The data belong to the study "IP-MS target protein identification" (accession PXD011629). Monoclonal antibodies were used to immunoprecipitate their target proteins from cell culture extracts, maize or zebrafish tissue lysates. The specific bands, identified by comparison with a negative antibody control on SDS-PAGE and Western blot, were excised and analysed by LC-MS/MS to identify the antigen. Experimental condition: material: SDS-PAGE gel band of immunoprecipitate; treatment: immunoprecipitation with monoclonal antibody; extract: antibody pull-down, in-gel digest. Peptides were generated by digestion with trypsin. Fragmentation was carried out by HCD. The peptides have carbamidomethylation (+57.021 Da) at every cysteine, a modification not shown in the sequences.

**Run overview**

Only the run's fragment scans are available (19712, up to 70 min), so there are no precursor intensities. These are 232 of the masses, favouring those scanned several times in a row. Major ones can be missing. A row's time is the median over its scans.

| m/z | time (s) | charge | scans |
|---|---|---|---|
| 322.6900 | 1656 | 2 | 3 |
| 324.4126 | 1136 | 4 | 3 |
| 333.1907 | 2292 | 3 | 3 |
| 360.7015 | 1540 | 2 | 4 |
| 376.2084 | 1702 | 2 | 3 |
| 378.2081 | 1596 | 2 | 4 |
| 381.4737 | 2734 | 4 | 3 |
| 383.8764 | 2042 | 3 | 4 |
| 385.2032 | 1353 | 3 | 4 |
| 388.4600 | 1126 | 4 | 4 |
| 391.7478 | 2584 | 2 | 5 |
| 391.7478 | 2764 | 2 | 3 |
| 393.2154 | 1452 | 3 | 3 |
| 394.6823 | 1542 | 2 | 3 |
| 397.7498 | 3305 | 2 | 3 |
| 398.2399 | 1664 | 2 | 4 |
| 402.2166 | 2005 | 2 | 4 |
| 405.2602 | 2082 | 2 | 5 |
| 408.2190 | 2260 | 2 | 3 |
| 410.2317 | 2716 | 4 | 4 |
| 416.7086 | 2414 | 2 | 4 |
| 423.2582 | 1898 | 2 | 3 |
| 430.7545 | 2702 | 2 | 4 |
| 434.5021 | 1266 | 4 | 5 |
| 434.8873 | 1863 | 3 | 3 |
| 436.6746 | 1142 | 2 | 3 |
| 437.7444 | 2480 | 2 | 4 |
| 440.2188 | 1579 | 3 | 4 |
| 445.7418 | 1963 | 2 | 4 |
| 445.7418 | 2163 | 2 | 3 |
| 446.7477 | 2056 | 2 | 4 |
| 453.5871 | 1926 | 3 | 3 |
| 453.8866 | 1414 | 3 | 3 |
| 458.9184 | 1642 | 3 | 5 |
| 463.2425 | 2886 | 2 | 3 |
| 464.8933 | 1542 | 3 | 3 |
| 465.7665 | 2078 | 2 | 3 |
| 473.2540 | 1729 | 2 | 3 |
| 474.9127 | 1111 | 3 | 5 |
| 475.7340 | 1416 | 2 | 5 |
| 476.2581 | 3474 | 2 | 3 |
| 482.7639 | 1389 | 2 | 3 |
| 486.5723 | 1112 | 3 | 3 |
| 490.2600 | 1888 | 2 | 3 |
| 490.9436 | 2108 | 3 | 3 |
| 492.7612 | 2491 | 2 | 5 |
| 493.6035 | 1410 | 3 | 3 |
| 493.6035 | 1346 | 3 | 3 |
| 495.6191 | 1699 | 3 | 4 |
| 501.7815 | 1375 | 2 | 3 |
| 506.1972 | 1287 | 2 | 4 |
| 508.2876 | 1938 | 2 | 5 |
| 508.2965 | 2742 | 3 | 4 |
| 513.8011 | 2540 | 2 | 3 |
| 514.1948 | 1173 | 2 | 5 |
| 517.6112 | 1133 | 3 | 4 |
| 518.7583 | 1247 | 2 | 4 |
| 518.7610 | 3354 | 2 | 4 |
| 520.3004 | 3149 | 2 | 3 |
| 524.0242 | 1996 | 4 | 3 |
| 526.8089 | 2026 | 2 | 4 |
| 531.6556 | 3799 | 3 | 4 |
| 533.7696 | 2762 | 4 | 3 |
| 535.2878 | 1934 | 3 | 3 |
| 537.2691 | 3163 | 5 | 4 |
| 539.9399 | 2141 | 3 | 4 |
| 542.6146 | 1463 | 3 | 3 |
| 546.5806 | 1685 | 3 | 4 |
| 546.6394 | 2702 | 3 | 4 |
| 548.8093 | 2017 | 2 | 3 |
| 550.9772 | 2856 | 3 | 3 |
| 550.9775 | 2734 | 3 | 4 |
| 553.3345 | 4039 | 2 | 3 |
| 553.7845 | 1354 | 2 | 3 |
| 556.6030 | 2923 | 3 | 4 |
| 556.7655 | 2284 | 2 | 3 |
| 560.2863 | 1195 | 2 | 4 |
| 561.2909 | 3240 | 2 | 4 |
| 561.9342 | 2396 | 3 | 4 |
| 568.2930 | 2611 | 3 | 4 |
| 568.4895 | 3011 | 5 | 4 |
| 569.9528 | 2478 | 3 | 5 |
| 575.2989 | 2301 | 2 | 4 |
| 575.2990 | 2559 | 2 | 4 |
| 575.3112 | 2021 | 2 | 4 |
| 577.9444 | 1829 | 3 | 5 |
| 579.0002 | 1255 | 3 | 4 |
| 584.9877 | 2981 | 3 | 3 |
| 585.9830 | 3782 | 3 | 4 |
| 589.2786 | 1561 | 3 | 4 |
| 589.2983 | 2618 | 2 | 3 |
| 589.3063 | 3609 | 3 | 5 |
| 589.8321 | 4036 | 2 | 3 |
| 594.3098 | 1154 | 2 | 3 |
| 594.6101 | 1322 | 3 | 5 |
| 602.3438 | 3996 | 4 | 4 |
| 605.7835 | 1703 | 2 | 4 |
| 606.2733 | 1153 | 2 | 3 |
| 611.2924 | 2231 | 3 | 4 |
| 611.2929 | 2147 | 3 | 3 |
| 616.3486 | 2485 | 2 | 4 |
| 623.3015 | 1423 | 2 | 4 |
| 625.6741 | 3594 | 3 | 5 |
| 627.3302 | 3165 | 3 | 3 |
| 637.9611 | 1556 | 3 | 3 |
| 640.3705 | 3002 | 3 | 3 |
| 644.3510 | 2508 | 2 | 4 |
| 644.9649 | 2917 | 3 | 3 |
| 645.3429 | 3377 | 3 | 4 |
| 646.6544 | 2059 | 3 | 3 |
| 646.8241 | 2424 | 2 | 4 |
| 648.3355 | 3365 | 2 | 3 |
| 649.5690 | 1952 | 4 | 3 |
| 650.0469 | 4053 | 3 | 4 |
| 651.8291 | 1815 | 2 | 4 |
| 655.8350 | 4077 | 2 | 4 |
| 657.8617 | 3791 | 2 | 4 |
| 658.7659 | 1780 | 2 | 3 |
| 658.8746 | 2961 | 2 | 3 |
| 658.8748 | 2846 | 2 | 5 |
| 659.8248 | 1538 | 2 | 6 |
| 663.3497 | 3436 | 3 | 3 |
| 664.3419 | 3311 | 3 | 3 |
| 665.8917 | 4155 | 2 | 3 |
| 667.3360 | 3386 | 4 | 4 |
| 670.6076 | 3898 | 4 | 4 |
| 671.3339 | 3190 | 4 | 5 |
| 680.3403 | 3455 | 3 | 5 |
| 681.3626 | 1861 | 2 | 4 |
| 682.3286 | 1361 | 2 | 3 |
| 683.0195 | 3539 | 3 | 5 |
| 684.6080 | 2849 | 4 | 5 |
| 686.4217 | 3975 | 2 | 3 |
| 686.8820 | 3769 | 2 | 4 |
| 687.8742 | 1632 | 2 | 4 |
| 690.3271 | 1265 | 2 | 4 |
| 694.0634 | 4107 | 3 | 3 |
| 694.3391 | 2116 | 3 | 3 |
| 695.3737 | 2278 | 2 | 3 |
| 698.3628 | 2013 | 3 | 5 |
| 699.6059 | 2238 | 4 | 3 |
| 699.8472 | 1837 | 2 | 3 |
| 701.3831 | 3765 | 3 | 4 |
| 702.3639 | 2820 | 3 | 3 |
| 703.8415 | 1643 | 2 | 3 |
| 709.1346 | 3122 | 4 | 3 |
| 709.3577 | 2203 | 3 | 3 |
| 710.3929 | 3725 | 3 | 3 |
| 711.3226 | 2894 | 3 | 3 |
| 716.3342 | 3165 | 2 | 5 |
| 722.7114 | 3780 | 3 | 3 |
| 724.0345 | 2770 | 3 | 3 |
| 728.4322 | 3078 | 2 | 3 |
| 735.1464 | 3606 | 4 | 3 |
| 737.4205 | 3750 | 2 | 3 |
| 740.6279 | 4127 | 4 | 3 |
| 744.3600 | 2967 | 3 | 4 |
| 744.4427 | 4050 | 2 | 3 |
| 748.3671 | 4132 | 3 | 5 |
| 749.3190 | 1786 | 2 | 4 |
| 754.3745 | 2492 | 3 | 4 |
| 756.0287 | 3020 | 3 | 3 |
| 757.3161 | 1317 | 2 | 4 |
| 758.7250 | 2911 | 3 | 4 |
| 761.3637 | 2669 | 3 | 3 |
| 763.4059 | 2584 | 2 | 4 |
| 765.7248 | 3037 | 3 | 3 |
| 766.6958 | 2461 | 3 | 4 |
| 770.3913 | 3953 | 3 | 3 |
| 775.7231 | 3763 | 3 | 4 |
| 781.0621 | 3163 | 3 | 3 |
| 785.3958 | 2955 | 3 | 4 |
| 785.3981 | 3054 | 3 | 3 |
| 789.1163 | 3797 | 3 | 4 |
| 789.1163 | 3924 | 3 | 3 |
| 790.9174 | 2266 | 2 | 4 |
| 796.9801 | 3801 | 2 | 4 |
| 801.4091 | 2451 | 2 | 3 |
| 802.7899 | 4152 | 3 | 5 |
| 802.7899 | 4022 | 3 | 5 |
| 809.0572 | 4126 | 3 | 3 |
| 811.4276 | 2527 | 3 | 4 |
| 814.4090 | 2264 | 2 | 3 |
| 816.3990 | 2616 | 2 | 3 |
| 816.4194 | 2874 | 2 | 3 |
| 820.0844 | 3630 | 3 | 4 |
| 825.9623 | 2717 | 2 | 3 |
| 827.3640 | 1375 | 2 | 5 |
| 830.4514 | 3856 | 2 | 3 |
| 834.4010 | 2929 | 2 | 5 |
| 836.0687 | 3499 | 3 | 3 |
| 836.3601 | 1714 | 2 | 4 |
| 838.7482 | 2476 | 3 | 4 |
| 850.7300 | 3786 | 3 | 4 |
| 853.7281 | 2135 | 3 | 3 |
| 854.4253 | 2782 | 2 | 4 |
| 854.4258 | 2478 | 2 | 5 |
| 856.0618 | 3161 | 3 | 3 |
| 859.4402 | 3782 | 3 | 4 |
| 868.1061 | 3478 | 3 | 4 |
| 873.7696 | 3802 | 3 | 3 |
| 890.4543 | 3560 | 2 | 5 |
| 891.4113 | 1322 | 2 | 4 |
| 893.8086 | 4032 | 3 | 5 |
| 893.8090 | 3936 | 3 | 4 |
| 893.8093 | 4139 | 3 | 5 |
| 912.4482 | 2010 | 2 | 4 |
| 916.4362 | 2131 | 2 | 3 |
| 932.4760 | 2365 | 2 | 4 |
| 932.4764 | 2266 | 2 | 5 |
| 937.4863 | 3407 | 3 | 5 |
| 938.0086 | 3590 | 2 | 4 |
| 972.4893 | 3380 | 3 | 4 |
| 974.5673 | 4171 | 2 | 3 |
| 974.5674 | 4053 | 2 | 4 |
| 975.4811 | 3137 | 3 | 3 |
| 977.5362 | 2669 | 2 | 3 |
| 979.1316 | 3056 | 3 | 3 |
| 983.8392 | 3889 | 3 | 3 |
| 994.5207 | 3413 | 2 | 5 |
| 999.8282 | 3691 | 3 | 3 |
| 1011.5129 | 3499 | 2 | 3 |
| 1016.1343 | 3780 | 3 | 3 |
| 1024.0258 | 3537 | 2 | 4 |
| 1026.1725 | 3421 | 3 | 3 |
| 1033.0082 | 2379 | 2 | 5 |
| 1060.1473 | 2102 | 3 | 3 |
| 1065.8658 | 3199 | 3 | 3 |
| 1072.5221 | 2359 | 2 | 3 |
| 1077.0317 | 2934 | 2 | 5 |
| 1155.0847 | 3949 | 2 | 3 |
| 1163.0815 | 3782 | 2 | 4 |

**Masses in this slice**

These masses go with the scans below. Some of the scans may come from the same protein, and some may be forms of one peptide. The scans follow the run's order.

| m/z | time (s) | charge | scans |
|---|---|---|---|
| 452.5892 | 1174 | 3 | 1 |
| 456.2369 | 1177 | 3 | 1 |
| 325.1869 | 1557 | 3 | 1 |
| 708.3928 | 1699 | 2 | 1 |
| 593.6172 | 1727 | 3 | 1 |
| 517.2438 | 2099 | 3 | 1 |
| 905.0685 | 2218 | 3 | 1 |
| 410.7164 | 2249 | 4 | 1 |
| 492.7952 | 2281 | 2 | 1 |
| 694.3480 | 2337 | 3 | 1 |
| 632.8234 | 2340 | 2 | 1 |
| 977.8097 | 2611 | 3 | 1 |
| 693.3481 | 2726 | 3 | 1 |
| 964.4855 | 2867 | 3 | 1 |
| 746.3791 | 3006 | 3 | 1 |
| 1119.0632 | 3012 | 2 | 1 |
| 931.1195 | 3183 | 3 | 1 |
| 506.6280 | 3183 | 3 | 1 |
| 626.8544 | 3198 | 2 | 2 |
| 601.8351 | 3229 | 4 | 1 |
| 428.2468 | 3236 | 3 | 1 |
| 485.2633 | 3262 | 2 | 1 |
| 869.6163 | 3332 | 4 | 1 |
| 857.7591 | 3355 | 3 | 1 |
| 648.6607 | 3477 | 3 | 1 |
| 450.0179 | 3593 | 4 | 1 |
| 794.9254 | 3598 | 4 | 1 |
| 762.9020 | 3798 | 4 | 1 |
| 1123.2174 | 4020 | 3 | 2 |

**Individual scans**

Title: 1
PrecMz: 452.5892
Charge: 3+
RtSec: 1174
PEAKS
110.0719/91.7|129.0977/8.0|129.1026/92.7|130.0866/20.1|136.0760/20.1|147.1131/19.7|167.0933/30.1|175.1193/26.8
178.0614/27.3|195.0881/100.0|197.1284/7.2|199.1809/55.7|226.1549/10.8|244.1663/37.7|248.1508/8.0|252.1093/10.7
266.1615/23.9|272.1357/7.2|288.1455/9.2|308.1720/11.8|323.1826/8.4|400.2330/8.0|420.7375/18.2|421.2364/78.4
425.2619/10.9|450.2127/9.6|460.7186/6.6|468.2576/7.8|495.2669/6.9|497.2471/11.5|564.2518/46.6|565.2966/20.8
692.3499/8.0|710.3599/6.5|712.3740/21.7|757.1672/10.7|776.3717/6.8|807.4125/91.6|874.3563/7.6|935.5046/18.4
Rank 1: LLGHKPSQHNPK
Certainty: confident, 99%
Next best: n/a
Source protein: Ubiquitin carboxyl-terminal hydrolase 30 (USP30, Q70CQ3, Homo sapiens)
Ion assignments:
  110.07 Imm-H
  129.10 y1-18
  130.09 y1-17
  147.11 y1
  199.18 a2
  226.15 y2-18
  244.17 y2
  308.17 internal LGH
  323.18 internal GHK
  450.21 internal PSQH
  468.26 y8(2+)
  495.27 y4
  564.25 internal PSQHN
  565.30 y10(2+)
  692.35 y6-18
  710.36 y6
  807.41 y7
  935.50 y8

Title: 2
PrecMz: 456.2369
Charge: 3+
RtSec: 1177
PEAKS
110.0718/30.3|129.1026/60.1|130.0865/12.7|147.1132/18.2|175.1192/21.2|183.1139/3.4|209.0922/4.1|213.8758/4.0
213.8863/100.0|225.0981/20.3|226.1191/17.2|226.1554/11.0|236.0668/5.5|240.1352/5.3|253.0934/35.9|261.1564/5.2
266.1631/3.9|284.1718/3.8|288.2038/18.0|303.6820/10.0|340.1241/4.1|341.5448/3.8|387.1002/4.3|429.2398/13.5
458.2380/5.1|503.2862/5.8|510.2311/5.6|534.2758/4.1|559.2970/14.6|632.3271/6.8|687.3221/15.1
Rank 1: DHKEPKEEINK
Certainty: confident, 99%
Next best: n/a
Source protein: Histone-lysine N-methyltransferase EHMT1 (EHMT1, Q9H9B1, Homo sapiens)
Ion assignments:
  110.07 Imm-H
  129.10 y1-18
  130.09 y1-17
  147.11 y1
  225.10 a2
  253.09 b2
  261.16 y2
  429.24 y7(2+)
  503.29 y4
  510.23 b4
  632.33 y5

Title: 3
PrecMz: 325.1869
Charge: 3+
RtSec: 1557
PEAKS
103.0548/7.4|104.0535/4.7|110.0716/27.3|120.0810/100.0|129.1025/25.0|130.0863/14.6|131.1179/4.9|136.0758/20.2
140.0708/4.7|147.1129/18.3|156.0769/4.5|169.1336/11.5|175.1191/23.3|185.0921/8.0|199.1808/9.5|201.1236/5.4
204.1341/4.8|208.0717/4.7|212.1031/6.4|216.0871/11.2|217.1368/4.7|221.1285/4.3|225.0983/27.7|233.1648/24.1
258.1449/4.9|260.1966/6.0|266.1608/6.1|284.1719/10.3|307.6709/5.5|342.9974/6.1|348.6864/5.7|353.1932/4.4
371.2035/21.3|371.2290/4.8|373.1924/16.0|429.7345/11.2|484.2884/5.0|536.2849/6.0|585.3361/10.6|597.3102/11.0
Rank 1: FIQTLSHK
Certainty: confident, 99%
Next best: n/a
Source protein: von Willebrand factor A domain-containing protein 8 (VWA8, A3KMH1, Homo sapiens)
Ion assignments:
  110.07 Imm-H
  120.08 Imm-F
  129.10 y1-18
  130.09 y1-17
  147.11 y1
  201.12 internal LS
  225.10 internal SH
  233.16 a2
  266.16 y2-18
  284.17 y2
  348.69 y6-17(2+)
  353.19 y3-18
  371.20 y3
  484.29 y4
  585.34 y5

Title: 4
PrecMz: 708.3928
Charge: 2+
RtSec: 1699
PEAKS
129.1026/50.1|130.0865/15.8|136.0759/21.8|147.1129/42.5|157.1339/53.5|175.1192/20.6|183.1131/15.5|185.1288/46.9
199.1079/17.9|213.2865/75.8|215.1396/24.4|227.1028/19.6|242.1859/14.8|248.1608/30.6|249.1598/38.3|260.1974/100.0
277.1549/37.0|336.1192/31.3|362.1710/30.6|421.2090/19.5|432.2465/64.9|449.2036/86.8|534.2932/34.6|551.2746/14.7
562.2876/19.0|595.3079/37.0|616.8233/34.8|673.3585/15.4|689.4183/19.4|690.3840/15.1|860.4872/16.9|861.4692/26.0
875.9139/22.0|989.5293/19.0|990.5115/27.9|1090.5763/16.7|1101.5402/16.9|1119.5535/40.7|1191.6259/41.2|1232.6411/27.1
Rank 1: no peptide assigned

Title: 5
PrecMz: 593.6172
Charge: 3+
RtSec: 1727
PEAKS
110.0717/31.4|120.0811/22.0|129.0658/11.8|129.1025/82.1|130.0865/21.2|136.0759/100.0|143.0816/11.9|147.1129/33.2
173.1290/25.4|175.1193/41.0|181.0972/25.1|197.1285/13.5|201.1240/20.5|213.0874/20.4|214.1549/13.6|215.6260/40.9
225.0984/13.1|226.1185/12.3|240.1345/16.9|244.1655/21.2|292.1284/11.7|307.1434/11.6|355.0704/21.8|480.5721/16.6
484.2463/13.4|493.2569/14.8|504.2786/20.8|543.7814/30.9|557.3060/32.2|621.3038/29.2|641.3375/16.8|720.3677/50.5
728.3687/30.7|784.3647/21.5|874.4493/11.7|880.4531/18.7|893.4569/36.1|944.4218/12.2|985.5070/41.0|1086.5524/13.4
Rank 1: STSHKPDEIYGM(ox)IER
Certainty: tentative, 60%
Next best: n/a
Source protein: N(6)-adenosine-methyltransferase catalytic subunit METTL3 (METTL3, Q86U44, Homo sapiens), if the peptide is right
Ion assignments:
  110.07 Imm-H
  136.08 Imm-Y
  175.12 y1
  557.31 y5-64
  621.30 y5
  720.37 y6-64
  784.36 y6

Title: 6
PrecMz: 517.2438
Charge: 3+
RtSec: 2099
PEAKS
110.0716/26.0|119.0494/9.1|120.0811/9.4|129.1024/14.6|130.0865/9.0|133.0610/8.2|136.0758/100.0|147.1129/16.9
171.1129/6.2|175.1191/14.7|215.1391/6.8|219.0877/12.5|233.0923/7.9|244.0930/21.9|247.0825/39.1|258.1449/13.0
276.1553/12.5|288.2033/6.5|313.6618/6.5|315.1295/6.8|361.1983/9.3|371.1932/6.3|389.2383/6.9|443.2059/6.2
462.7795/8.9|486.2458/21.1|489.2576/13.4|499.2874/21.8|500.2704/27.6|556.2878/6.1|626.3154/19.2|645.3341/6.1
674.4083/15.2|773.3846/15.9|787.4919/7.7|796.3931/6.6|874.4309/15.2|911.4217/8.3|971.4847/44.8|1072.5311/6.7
Rank 1: no peptide assigned
Seems to contain ions of: YNQATPTFHQWR (3+, m/z 516.92): y1 175.12, y2 361.20, y3 489.26, y4 626.32, y5 773.38, y6 874.43, y7 971.48, y8 1072.53

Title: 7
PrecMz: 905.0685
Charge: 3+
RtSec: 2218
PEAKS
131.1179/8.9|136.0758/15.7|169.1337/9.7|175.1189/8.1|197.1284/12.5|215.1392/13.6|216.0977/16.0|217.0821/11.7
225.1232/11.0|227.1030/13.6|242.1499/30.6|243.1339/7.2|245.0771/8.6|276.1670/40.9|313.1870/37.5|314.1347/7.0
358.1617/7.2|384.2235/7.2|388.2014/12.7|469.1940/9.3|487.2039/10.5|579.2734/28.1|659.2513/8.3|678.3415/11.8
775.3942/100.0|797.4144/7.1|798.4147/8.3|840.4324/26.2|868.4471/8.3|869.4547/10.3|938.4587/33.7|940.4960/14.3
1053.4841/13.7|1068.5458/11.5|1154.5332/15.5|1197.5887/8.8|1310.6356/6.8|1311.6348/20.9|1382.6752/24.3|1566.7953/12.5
Rank 1: EIEDLSQSQSPESETDYPVSTDTR
Certainty: fairly confident, 90%
Next best: n/a
Source protein: Neurobeachin (NBEA, Q8NFP9, Homo sapiens)
Ion assignments:
  136.08 Imm-Y
  169.13 internal PV-28
  175.12 y1
  197.13 internal PV
  215.14 a2
  216.10 internal SQ
  217.08 internal ES
  225.12 b2-18
  227.10 internal PE
  243.13 b2
  245.08 internal ED
  276.17 y2
  314.13 internal SPE
  358.16 internal IED
  388.20 y7(2+)
  469.19 b4-18
  487.20 b4
  579.27 y5
  659.25 internal PESETD
  678.34 y6
  775.39 y7
  938.46 y8
  1053.48 y9
  1154.53 y10
Looks chimeric with: LQALANEQAAAAHELEK (2+, m/z 903.97): b2 242.15, b3 313.19, y7 797.41, b8 868.45, y12 1310.64

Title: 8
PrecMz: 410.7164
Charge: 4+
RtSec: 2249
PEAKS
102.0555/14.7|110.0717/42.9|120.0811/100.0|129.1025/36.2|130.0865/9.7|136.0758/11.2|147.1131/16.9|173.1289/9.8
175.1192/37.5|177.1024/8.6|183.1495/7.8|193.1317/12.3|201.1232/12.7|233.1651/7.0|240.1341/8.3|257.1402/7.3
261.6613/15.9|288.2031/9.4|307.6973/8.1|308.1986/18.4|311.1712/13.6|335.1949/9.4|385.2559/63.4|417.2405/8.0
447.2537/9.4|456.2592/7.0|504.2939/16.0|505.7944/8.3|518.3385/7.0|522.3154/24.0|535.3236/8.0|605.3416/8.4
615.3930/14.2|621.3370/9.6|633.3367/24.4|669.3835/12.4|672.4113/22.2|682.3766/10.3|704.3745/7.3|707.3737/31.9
Rank 1: NEEEKVEIFHPLR
Certainty: confident, 99%
Next best: n/a
Source protein: Mitochondrial fission regulator 2 (MTFR2, Q6P444, Homo sapiens)
Ion assignments:
  102.06 Imm-E
  110.07 Imm-H
  120.08 Imm-F
  175.12 y1
  193.13 y3(2+)
  261.66 y4(2+)
  288.20 y2
  335.19 y5(2+)
  385.26 y3
  447.25 y7-18(2+)
  456.26 y7(2+)
  505.79 y8(2+)
  522.32 y4
  669.38 y5

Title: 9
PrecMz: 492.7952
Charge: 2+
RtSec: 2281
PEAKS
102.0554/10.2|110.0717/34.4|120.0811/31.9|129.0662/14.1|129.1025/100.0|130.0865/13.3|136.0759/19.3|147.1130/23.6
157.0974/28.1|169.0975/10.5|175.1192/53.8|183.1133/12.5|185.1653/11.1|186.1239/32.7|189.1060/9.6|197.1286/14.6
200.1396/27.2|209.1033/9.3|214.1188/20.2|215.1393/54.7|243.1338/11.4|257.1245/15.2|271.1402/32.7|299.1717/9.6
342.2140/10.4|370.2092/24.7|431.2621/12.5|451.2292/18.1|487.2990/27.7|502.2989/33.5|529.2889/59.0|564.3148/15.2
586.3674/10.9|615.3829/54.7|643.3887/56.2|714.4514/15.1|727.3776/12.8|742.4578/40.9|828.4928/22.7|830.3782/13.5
Rank 1: EIVGVVNVR
Certainty: confident, 99%
Next best: n/a
Source protein: Man(5)GlcNAc(2)-PP-dolichol translocation protein RFT1 (RFT1, Q96AA3, Homo sapiens)
Ion assignments:
  102.06 a1
  175.12 y1
  215.14 a2
  243.13 b2
  370.21 internal GVVN
  487.30 y4
  586.37 y5
  643.39 y6
  742.46 y7

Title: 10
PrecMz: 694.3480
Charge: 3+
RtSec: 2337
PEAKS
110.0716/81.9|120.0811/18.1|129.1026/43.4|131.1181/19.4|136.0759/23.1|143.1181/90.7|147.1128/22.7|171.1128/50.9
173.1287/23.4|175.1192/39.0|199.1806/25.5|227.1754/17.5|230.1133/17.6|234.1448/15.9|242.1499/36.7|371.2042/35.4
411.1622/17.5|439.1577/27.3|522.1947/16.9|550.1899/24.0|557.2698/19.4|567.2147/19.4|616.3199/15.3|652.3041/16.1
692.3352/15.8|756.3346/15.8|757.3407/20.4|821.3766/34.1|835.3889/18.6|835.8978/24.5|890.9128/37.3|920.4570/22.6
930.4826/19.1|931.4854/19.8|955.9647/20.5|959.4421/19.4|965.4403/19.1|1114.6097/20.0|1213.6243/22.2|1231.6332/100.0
Rank 1: GLLQDDAHPTLVTYADHSK
Certainty: confident, 99%
Next best: n/a
Source protein: N(6)-adenosine-methyltransferase catalytic subunit METTL3 (METTL3, Q86U44, Homo sapiens)
Ion assignments:
  110.07 Imm-H
  129.10 y1-18
  136.08 Imm-Y
  143.12 a2
  147.11 y1
  171.11 b2
  199.18 internal LL-28
  227.18 internal LL
  234.14 y2
  242.15 internal LQ
  371.20 y3
  411.16 internal ADHS
  439.16 internal DDAH
  557.27 y5
  616.32 y11(2+)
  821.38 y7
  835.39 y15(2+)
  835.90 y15(2+) iso1
  890.91 y16-17(2+)
  955.96 y17(2+)
  1213.62 y11-18
  1231.63 y11

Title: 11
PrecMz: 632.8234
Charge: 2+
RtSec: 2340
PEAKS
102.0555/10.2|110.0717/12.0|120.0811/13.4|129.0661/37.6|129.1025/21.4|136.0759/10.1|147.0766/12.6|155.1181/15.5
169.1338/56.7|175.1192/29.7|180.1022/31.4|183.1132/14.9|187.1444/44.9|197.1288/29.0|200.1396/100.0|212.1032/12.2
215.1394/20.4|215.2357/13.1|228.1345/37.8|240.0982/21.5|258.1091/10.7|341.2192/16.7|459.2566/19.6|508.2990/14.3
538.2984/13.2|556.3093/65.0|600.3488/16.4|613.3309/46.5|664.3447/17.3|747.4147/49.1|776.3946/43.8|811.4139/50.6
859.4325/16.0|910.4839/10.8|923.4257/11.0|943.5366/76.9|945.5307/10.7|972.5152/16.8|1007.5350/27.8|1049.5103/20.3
Rank 1: EQPVFAM(ox)TGLR
Certainty: fairly confident, 90%
Next best: n/a
Source protein: Acylglycerol kinase, mitochondrial (AGK, Q53H12, Homo sapiens)
Ion assignments:
  102.06 a1
  120.08 Imm-F
  175.12 y1
  240.10 b2-18
  258.11 b2
  600.35 y6-64
  664.34 y6
  747.41 y7-64
  811.41 y7
  910.48 y8
  943.54 y9-64
  1007.54 y9
Looks chimeric with: NILM(ox)YGPPGTGK (2+, m/z 632.32): b2 228.13, b3 341.22, y5 459.26, y6 556.31, y7 613.33, y8 776.39, y9 923.43

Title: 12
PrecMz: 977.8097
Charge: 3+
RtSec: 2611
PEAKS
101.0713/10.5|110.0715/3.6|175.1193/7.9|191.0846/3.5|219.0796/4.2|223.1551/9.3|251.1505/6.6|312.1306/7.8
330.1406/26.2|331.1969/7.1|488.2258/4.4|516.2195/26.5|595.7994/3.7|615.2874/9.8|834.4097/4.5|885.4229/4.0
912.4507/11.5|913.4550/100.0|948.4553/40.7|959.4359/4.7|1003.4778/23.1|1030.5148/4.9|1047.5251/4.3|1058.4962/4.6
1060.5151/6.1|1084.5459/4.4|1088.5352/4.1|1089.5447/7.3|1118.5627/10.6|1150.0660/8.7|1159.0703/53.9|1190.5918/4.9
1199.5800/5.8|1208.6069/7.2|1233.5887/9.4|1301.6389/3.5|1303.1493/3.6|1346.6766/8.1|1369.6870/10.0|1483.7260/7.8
Rank 1: NSQWVPTLPNSSHHLDAVPCSTTINR
Certainty: fairly confident, 90%
Next best: n/a
Source protein: SWI/SNF-related matrix-associated actin-dependent regulator of chromatin subfamily B member 1 (SMARCB1, Q12824, Homo sapiens) (or a close relative)
Ion assignments:
  101.07 Imm-Q
  110.07 Imm-H
  175.12 y1
  223.16 internal HL-28
  251.15 internal HL
  312.13 b3-18
  330.14 b3
  488.23 a4
  516.22 b4
  615.29 b5
  948.46 y8
  1003.48 y18(2+)
  1047.53 y9
  1118.56 y10
  1150.07 y21-18(2+)
  1159.07 y21(2+)
  1208.61 y22(2+)
  1233.59 y11
  1301.64 y23(2+)
  1346.68 y12
  1483.73 y13

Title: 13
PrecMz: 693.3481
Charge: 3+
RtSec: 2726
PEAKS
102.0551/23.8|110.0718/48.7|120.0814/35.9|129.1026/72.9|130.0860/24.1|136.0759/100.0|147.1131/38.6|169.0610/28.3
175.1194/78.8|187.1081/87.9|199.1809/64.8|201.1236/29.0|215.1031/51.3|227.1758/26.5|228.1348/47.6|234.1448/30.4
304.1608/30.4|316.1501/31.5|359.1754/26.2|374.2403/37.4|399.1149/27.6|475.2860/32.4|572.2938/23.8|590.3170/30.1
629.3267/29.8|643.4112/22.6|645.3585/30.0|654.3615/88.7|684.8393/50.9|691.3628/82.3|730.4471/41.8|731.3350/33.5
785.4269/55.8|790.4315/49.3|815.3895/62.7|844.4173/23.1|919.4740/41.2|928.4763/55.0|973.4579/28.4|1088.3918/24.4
Rank 1: DVTPPQTSGYIEVTDLQSK
Certainty: confident, 99%
Next best: n/a
Source protein: von Willebrand factor A domain-containing protein 8 (VWA8, A3KMH1, Homo sapiens)
Ion assignments:
  102.06 Imm-E
  129.10 y1-18
  130.09 y1-17
  136.08 Imm-Y
  147.11 y1
  187.11 a2
  215.10 b2
  234.14 y2
  316.15 b3
  475.29 y4
  590.32 y5
  691.36 y6
  790.43 y7
  919.47 y8

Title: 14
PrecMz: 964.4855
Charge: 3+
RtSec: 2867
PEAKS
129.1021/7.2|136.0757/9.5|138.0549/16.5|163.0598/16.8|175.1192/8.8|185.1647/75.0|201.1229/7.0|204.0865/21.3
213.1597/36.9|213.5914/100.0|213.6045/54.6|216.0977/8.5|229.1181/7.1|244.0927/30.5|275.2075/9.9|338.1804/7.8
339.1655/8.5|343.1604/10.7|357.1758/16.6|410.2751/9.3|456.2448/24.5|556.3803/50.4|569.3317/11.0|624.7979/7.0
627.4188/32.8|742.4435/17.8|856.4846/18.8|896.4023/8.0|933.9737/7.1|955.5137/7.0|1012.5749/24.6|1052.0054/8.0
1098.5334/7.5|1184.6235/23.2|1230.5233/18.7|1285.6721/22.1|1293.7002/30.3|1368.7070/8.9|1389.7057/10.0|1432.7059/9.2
Rank 1: IVENLQSFNEITAM(ox)TGDGVNDAPALKK
Certainty: confident, 99%
Next best: n/a
Source protein: Sarcoplasmic/endoplasmic reticulum calcium ATPase 3 (ATP2A3, Q93084, Homo sapiens)
Ion assignments:
  129.10 y1-18
  185.16 a2
  201.12 internal VE-28
  213.16 b2
  216.10 internal QS
  229.12 internal VE
  244.09 internal EN
  275.21 y2
  339.17 internal ENL-18
  343.16 internal VEN
  357.18 internal ENL
  410.28 internal PALK
  456.24 b4
  556.38 y5
  569.33 b5
  627.42 y6
  742.44 y7
  856.48 y8
  1012.57 y10
  1184.62 y12
  1285.67 y13
  1368.71 y14-64
  1432.71 y14

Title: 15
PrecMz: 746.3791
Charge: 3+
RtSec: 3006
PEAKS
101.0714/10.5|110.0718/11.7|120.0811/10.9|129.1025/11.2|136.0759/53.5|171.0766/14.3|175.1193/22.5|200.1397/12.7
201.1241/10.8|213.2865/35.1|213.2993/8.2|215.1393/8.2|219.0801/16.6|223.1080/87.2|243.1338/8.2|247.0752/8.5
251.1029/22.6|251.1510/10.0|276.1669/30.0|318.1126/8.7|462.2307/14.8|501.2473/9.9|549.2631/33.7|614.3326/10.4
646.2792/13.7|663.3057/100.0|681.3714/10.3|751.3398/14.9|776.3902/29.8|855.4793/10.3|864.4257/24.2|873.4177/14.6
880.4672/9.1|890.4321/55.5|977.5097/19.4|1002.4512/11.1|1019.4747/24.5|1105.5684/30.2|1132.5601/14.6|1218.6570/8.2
Rank 1: SYYTVHLLQLENINSGETR
Certainty: confident, 99%
Next best: n/a
Source protein: Tyrosine-protein phosphatase non-receptor type 2 (PTPN2, P17706, Homo sapiens)
Ion assignments:
  101.07 Imm-Q
  110.07 Imm-H
  136.08 Imm-Y
  175.12 y1
  201.12 internal TV
  215.14 internal LE-28
  223.11 a2
  243.13 internal LE
  251.10 b2
  251.15 internal HL
  276.17 y2
  462.23 y4
  501.25 internal YTVH
  549.26 y5
  646.28 y6-17
  663.31 y6
  751.34 b6
  776.39 y7
  864.43 b7
  890.43 y8
  977.51 b8
  1002.45 y9-17
  1019.47 y9
  1105.57 b9
  1132.56 y10
  1218.66 b10

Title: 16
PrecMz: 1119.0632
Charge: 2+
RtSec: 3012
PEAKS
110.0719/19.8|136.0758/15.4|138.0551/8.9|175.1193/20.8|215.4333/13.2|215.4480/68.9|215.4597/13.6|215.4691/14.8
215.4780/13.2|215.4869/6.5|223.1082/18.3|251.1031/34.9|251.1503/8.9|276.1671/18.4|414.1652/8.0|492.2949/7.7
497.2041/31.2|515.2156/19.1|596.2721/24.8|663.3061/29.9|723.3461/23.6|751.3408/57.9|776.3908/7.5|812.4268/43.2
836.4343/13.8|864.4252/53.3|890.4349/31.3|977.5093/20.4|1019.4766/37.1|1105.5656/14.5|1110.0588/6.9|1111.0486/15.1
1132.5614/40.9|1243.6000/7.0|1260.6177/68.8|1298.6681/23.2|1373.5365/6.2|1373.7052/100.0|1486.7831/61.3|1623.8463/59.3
Same neutral mass as scan 15, in a different charge state and at about the same time. Recurring here: scan 15's b9, y1, y2, y6, y7, y8, y9 and y10.
Rank 1: SYYTVHLLQLENINSGETR
Certainty: confident, 99%
Next best: n/a
Source protein: Tyrosine-protein phosphatase non-receptor type 2 (PTPN2, P17706, Homo sapiens)
Ion assignments:
  110.07 Imm-H
  136.08 Imm-Y
  175.12 y1
  223.11 a2
  251.10 b2
  251.15 internal HL
  276.17 y2
  414.17 b3
  492.29 internal HLLQ
  497.20 b4-18
  515.22 b4
  596.27 b5-18
  663.31 y6
  723.35 a6
  751.34 b6
  776.39 y7
  812.43 y14(2+)
  836.43 a7
  864.43 b7
  890.43 y8
  977.51 b8
  1019.48 y9
  1105.57 b9
  1110.06 precursor-18(2+)
  1132.56 y10
  1243.60 y11-17
  1260.62 y11
  1373.71 y12
  1486.78 y13
  1623.85 y14

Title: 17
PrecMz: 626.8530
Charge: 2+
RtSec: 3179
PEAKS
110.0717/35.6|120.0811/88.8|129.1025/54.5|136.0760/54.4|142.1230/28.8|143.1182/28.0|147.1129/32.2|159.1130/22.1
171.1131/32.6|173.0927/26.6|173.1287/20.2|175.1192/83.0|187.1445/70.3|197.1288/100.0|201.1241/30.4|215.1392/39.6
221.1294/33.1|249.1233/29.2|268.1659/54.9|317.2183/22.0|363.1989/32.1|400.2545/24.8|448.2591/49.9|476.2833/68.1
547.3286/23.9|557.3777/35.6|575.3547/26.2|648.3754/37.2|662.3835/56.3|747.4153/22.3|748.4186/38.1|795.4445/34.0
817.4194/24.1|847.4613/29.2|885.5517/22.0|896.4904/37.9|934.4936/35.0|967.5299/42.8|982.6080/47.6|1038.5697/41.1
Rank 1: LTAATFTVMGLK
Certainty: confident, 99%
Next best: n/a
Source protein: Peroxisomal membrane protein PMP34 (SLC25A17, O43808, Homo sapiens)
Ion assignments:
  120.08 Imm-F
  129.10 y1-18
  147.11 y1
  173.09 internal TA
  173.13 internal TV-28
  187.14 a2
  197.13 b2-18
  201.12 internal TV
  215.14 b2
  221.13 internal TF-28
  249.12 internal TF
  268.17 b3-18
  317.22 y3
  448.26 y4
  547.33 y5
  648.38 y6
  795.44 y7
  896.49 y8
  967.53 y9
  1038.57 y10
Looks chimeric with: IGLADYALESGGASVISTR (3+, m/z 627.33): b2 171.11, y1 175.12, y3 363.20, y4 476.28, y5 575.35, y6 662.38, y9 847.46, y10 934.49

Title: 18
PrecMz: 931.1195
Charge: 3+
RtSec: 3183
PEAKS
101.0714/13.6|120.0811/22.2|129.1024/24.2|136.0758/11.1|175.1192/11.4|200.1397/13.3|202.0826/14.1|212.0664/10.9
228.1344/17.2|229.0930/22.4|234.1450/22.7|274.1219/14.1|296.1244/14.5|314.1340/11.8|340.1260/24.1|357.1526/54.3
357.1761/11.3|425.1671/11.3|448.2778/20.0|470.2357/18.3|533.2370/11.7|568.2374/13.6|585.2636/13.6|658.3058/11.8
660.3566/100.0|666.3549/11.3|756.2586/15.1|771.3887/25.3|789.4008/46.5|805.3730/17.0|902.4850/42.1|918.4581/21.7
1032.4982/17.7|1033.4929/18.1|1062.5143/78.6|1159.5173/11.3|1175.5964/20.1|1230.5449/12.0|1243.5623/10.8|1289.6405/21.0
Rank 1: NNQLDPTSKEDFLNICIEPDTISK
Certainty: confident, 99%
Next best: n/a
Source protein: Acylglycerol kinase, mitochondrial (AGK, Q53H12, Homo sapiens)
Ion assignments:
  101.07 Imm-Q
  120.08 Imm-F
  129.10 y1-18
  200.14 internal LN-28
  212.07 b2-17
  228.13 internal LN
  229.09 b2
  234.15 y2
  274.12 internal IC
  296.12 internal DPT-18
  314.13 internal DPT
  340.13 b3-17
  357.15 b3
  357.18 internal QLD
  448.28 y4
  470.24 b4
  568.24 b5-17
  585.26 b5
  658.31 internal PTSKED
  660.36 y6
  771.39 y7-18
  789.40 y7
  902.49 y8
  1062.51 y9
  1175.60 y10
  1289.64 y11

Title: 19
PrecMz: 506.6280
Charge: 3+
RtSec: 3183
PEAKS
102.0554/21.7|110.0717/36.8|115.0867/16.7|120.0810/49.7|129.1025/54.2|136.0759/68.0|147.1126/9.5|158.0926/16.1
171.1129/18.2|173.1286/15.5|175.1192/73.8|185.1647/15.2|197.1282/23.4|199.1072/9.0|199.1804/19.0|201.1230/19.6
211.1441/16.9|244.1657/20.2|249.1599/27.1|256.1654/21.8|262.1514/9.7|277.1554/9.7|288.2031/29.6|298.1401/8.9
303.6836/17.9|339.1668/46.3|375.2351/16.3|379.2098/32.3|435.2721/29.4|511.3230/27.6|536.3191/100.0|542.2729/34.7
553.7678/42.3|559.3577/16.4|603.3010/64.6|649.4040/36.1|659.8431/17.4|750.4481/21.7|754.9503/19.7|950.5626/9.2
Rank 1: KIAALENELTFLR
Certainty: fairly confident, 90%
Next best: n/a
Source protein: Mitochondrial fission regulator 2 (MTFR2, Q6P444, Homo sapiens)
Ion assignments:
  102.06 Imm-E
  120.08 Imm-F
  158.09 y1-17
  175.12 y1
  256.17 internal IAA
  288.20 y2
  435.27 y3
  536.32 y4
  649.40 y5

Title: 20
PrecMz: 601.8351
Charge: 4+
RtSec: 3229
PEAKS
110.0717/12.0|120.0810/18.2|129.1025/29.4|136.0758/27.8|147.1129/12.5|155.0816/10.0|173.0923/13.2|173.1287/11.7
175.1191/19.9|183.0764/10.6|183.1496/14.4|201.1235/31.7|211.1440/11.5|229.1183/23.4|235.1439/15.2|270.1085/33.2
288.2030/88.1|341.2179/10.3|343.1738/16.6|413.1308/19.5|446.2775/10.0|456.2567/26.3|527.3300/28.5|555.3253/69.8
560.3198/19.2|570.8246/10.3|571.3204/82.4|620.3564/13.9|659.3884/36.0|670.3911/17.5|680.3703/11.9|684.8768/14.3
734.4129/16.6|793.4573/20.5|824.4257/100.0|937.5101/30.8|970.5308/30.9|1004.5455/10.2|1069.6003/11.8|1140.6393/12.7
Rank 1: ARDIVPGDIVEVAVGDKVPADIR
Certainty: tentative, 50%
Next best: ARDIVPGDIVEVAVGDKVPADLR (tentative, 50%)
These differ only by I and L, which have the same mass.
Source protein: Sarcoplasmic/endoplasmic reticulum calcium ATPase 3 (ATP2A3, Q93084, Homo sapiens) (or a close relative)
Ion assignments (top candidate):
  155.08 internal PG
  175.12 y1
  201.12 internal DI-28
  229.12 internal DI
  270.11 internal PGD
  288.20 y2
  343.17 b3
  456.26 b4
  527.33 a5
  555.33 b5
  570.82 y11(2+)
  571.32 y5
  620.36 y12(2+)
  670.39 y6
  684.88 y13(2+)
  734.41 y14(2+)
  824.43 b8
  937.51 b9
  970.53 y9
  1069.60 y10
  1140.64 y11

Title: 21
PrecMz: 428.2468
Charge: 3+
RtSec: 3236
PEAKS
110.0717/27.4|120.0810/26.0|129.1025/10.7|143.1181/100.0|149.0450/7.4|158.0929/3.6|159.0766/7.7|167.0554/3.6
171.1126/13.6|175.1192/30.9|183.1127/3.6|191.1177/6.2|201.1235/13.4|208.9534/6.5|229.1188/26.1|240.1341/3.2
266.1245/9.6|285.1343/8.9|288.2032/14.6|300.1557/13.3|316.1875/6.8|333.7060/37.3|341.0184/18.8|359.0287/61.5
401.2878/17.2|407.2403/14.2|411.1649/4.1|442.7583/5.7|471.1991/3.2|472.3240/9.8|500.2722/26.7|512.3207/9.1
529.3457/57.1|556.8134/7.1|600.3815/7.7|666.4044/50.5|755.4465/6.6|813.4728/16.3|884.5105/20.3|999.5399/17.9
Rank 1: GIIDAFHQIIR
Certainty: confident, 99%
Next best: n/a
Source protein: Peroxisomal membrane protein PMP34 (SLC25A17, O43808, Homo sapiens)
Ion assignments:
  110.07 Imm-H
  120.08 Imm-F
  143.12 a2
  158.09 y1-17
  171.11 b2
  175.12 y1
  201.12 internal ID-28
  229.12 internal ID
  266.12 internal HQ
  285.13 internal FH
  288.20 y2
  300.16 internal IDA
  333.71 y5(2+)
  401.29 y3
  407.24 y6(2+)
  442.76 y7(2+)
  471.20 internal DAFH
  500.27 y8(2+)
  512.32 y4-17
  529.35 y4
  556.81 y9(2+)
  666.40 y5
  813.47 y6
  884.51 y7
  999.54 y8

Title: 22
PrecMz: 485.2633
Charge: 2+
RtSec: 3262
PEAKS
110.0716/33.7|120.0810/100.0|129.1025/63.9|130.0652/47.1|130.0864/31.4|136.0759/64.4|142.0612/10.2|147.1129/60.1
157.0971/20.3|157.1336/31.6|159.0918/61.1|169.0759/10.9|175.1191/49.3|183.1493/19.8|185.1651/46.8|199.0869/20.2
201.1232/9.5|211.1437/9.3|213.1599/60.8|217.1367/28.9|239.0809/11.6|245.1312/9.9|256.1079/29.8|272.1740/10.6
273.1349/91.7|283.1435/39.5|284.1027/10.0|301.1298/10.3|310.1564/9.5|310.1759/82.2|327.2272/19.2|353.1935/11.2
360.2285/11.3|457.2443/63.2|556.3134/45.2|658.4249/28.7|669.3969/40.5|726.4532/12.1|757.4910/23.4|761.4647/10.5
Rank 1: NWLVFYK
Certainty: confident, 99%
Next best: n/a
Source protein: von Willebrand factor A domain-containing protein 8 (VWA8, A3KMH1, Homo sapiens)
Ion assignments:
  120.08 Imm-F
  129.10 y1-18
  130.09 y1-17
  136.08 Imm-Y
  147.11 y1
  159.09 Imm-W
  185.17 internal LV-28
  213.16 internal LV
  273.13 a2
  284.10 b2-17
  301.13 b2
  310.18 y2
  360.23 internal LVF
  457.24 y3
  556.31 y4
  669.40 y5

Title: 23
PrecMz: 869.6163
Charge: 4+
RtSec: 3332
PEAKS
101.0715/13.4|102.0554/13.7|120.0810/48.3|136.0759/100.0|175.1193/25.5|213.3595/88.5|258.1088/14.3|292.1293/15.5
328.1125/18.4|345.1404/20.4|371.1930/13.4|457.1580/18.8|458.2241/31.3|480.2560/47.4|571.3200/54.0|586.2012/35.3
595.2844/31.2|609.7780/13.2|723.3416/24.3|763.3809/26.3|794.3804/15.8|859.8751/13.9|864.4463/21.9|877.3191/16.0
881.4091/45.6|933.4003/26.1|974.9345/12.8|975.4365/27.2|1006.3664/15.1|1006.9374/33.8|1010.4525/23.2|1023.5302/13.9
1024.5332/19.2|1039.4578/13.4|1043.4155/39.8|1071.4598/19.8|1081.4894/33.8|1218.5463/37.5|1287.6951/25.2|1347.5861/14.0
Rank 1: LSGAEPDDEEYQEFEEM(ox)LEHAESAQDFASR
Certainty: confident, 99%
Next best: n/a
Source protein: Vacuole membrane protein 1 (VMP1, Q96GC9, Homo sapiens)
Ion assignments:
  101.07 Imm-Q
  102.06 Imm-E
  120.08 Imm-F
  136.08 Imm-Y
  175.12 y1
  258.11 internal QE
  292.13 internal YQ
  328.11 internal PDD
  345.14 internal SGAE
  457.16 internal EPDD
  458.22 b5
  480.26 y4
  586.20 internal PDDEE
  595.28 y5
  609.78 y11(2+)
  723.34 y6
  794.38 y7
  859.88 y15-18(2+)
  881.41 y8
  933.40 y16(2+)
  974.93 y17-64(2+)
  975.44 y17-64(2+) iso1
  1006.94 y17(2+)
  1010.45 y9
  1039.46 y18-64(2+)
  1043.42 b10
  1071.46 y18(2+)
  1081.49 y10
  1218.55 y11
  1347.59 y12

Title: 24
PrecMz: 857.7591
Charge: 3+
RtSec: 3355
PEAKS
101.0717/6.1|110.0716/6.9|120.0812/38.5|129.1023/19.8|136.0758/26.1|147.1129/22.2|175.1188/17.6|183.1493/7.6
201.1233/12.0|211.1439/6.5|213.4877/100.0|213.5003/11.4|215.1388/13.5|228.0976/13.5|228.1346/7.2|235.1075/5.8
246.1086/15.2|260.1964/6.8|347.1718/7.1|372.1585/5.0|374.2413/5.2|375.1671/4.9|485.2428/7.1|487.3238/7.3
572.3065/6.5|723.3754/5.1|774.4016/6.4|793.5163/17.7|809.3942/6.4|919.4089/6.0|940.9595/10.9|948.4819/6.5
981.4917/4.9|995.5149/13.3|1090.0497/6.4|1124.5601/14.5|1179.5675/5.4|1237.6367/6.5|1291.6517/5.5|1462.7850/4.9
Rank 1: SGTFSLVDTCLVLM(ox)EKGDDINIK
Certainty: fairly confident, 90%
Next best: n/a
Source protein: Tyrosine-protein phosphatase non-receptor type 2 (PTPN2, P17706, Homo sapiens)
Ion assignments:
  120.08 Imm-F
  129.10 y1-18
  147.11 y1
  228.10 b3-18
  246.11 b3
  260.20 y2
  374.24 y3
  375.17 b4-18
  487.32 y4
  774.40 y7
  981.49 y17-17(2+)
  1090.05 y19(2+)
  1291.65 y11

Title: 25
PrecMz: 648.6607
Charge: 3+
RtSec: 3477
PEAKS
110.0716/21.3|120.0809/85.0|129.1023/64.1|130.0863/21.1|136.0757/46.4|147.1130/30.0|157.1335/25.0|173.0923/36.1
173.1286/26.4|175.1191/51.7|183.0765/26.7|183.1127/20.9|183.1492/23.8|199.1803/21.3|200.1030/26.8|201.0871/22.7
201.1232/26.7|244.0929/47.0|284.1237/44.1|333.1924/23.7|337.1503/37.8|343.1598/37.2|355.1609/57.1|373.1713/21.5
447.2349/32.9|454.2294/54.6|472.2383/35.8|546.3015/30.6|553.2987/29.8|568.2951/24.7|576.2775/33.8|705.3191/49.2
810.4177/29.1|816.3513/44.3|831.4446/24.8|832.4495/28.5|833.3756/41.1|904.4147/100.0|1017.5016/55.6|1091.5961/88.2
Rank 1: EATAVVDQILAQEENWK
Certainty: confident, 99%
Next best: n/a
Source protein: StAR-related lipid transfer protein 3 (STARD3, Q14849, Homo sapiens)
Ion assignments:
  129.10 y1-18
  130.09 y1-17
  147.11 y1
  173.09 a2
  183.08 b2-18
  200.10 internal AQ
  201.09 b2
  244.09 internal DQ
  284.12 b3-18
  333.19 y2
  343.16 internal VDQ
  355.16 b4-18
  373.17 b4
  447.23 y3
  454.23 b5-18
  472.24 b5
  553.30 b6-18
  576.28 y4
  705.32 y5
  816.35 y6-17
  833.38 y6
  904.41 y7
  1017.50 y8

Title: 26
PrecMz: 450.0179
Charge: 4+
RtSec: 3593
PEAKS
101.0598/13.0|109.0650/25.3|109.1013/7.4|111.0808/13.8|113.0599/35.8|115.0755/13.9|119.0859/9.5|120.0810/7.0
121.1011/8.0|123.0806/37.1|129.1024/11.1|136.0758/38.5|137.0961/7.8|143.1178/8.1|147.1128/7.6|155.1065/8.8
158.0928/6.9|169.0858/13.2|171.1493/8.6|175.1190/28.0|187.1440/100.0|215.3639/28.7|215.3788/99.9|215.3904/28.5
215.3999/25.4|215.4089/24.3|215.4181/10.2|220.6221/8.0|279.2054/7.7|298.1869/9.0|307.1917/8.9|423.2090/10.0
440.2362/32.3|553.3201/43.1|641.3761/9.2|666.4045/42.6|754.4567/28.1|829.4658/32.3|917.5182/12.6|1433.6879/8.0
Rank 1: TLGSLRNILYLLHQR
Certainty: fairly confident, 90%
Next best: n/a
Source protein: Peroxisomal membrane protein PMP34 (SLC25A17, O43808, Homo sapiens)
Ion assignments:
  136.08 Imm-Y
  158.09 y1-17
  175.12 y1
  187.14 a2
  220.62 y3(2+)
  423.21 y3-17
  440.24 y3
  553.32 y4
  666.40 y5
  829.47 y6

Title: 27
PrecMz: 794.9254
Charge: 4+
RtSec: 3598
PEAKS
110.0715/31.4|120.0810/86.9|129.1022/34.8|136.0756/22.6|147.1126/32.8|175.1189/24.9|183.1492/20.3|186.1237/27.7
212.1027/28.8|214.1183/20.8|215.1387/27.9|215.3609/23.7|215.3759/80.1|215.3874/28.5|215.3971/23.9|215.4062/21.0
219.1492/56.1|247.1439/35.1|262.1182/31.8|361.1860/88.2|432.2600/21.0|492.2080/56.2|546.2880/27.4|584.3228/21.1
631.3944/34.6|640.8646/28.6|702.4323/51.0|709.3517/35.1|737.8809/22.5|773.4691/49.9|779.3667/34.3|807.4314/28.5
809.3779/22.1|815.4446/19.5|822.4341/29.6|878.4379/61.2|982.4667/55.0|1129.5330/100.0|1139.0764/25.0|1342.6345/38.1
Rank 1: KATRPEELLELLGGSHDLDSNQAAMVLIR
Certainty: tentative, 60%
Next best: n/a
Source protein: FAST kinase domain-containing protein 4 (TBRG4, Q969Z0, Homo sapiens), if the peptide is right
Ion assignments:
  110.07 Imm-H
  175.12 y1
  584.32 b10(2+)
  631.39 y5
  640.86 b11(2+)
  702.43 y6
  773.47 y7

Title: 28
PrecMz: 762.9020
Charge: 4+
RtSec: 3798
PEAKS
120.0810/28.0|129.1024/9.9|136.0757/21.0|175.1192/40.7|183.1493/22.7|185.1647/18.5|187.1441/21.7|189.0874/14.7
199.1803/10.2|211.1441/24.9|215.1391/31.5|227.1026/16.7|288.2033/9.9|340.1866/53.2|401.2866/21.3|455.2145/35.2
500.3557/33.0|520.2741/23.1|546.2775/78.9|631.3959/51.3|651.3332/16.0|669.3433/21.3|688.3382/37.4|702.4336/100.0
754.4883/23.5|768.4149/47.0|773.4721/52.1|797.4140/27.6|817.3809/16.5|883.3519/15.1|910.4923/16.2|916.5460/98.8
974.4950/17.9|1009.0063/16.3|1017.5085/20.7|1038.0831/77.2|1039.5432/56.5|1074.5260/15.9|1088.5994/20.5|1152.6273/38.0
Rank 1: ATRPEELLELLGGSHDLDSNQAAMVLIR
Certainty: fairly confident, 90%
Next best: n/a
Source protein: FAST kinase domain-containing protein 4 (TBRG4, Q969Z0, Homo sapiens)
Ion assignments:
  175.12 y1
  227.10 internal PE
  288.20 y2
  401.29 y3
  500.36 y4
  520.27 b9(2+)
  631.40 y5
  702.43 y6
  773.47 y7
  797.41 b7
  910.49 b8
  1009.01 b19-17(2+)
  1017.51 b19(2+)
  1039.54 b9
  1074.53 b20(2+)
  1152.63 b10

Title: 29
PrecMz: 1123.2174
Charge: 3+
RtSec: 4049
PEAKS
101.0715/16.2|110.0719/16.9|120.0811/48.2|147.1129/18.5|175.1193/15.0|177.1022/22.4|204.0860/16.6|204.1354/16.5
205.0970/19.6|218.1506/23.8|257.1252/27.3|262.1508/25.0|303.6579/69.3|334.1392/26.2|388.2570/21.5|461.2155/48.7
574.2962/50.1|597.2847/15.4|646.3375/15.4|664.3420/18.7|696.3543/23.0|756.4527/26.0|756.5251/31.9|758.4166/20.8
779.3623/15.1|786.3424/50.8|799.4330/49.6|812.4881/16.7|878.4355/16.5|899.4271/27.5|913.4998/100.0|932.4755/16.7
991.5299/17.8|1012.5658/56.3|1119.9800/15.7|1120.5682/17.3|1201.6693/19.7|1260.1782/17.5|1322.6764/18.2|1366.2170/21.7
Rank 1: no confident match

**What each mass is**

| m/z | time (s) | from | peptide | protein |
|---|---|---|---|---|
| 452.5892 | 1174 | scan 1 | LLGHKPSQHNPK | USP30 |
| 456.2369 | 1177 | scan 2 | DHKEPKEEINK | EHMT1 |
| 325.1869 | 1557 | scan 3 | FIQTLSHK | VWA8 |
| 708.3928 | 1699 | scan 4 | no label | - |
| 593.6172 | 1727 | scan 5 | STSHKPDEIYGM(ox)IER (uncertain) | METTL3, if the peptide is right |
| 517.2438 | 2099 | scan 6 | no label | - |
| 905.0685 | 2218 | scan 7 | EIEDLSQSQSPESETDYPVSTDTR | NBEA |
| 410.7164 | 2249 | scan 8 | NEEEKVEIFHPLR | MTFR2 |
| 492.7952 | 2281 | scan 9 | EIVGVVNVR | RFT1 |
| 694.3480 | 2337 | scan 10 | GLLQDDAHPTLVTYADHSK | METTL3 |
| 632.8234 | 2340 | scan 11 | EQPVFAM(ox)TGLR | AGK |
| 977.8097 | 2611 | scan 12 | NSQWVPTLPNSSHHLDAVPCSTTINR | SMARCB1 (or a close relative) |
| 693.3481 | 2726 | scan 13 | DVTPPQTSGYIEVTDLQSK | VWA8 |
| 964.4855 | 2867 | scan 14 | IVENLQSFNEITAM(ox)TGDGVNDAPALKK | ATP2A3 |
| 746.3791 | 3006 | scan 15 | SYYTVHLLQLENINSGETR | PTPN2 |
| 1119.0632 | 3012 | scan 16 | SYYTVHLLQLENINSGETR | PTPN2 |
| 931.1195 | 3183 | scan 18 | NNQLDPTSKEDFLNICIEPDTISK | AGK |
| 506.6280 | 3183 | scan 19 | KIAALENELTFLR | MTFR2 |
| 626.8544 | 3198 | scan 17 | LTAATFTVMGLK | SLC25A17 |
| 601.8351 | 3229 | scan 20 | ARDIVPGDIVEVAVGDKVPADIR (I or L uncertain) | ATP2A3 (or a close relative) |
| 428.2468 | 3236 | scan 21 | GIIDAFHQIIR | SLC25A17 |
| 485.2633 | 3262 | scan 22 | NWLVFYK | VWA8 |
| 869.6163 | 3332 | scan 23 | LSGAEPDDEEYQEFEEM(ox)LEHAESAQDFASR | VMP1 |
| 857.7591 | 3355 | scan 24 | SGTFSLVDTCLVLM(ox)EKGDDINIK | PTPN2 |
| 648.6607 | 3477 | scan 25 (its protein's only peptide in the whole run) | EATAVVDQILAQEENWK | STARD3 (rests on one peptide) |
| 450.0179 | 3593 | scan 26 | TLGSLRNILYLLHQR | SLC25A17 |
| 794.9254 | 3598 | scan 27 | KATRPEELLELLGGSHDLDSNQAAMVLIR (uncertain) | TBRG4, if the peptide is right |
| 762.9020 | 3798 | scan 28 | ATRPEELLELLGGSHDLDSNQAAMVLIR | TBRG4 |
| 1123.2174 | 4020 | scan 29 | no label | - |

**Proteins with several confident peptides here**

- Scans 3, 13 and 22: 3 peptides of von Willebrand factor A domain-containing protein 8 (VWA8, A3KMH1, Homo sapiens). These scans cover residues 421-428, 1238-1244 and 1443-1461 of its 1905 residues.
- Scans 8 and 19: 2 peptides of Mitochondrial fission regulator 2 (MTFR2, Q6P444, Homo sapiens). These scans cover residues 100-112 and 141-153 of its 385 residues.
- Scans 11 and 18: 2 peptides of Acylglycerol kinase, mitochondrial (AGK, Q53H12, Homo sapiens). These scans cover residues 200-210 and 319-342 of its 422 residues.
- Scans 14 and 20: 2 peptides of Sarcoplasmic/endoplasmic reticulum calcium ATPase 3 (ATP2A3, Q93084, Homo sapiens). These scans cover residues 142-164 and 687-713 of its 999 residues. 1 of the peptides could also come from a close relative.
- Scans 15, 16 and 24: 2 peptides of Tyrosine-protein phosphatase non-receptor type 2 (PTPN2, P17706, Homo sapiens). These scans cover residues 152-170 and 223-245 of its 415 residues.
- Scans 17, 21 and 26: 3 peptides of Peroxisomal membrane protein PMP34 (SLC25A17, O43808, Homo sapiens). These scans cover residues 148-158, 243-257 and 291-302 of its 307 residues.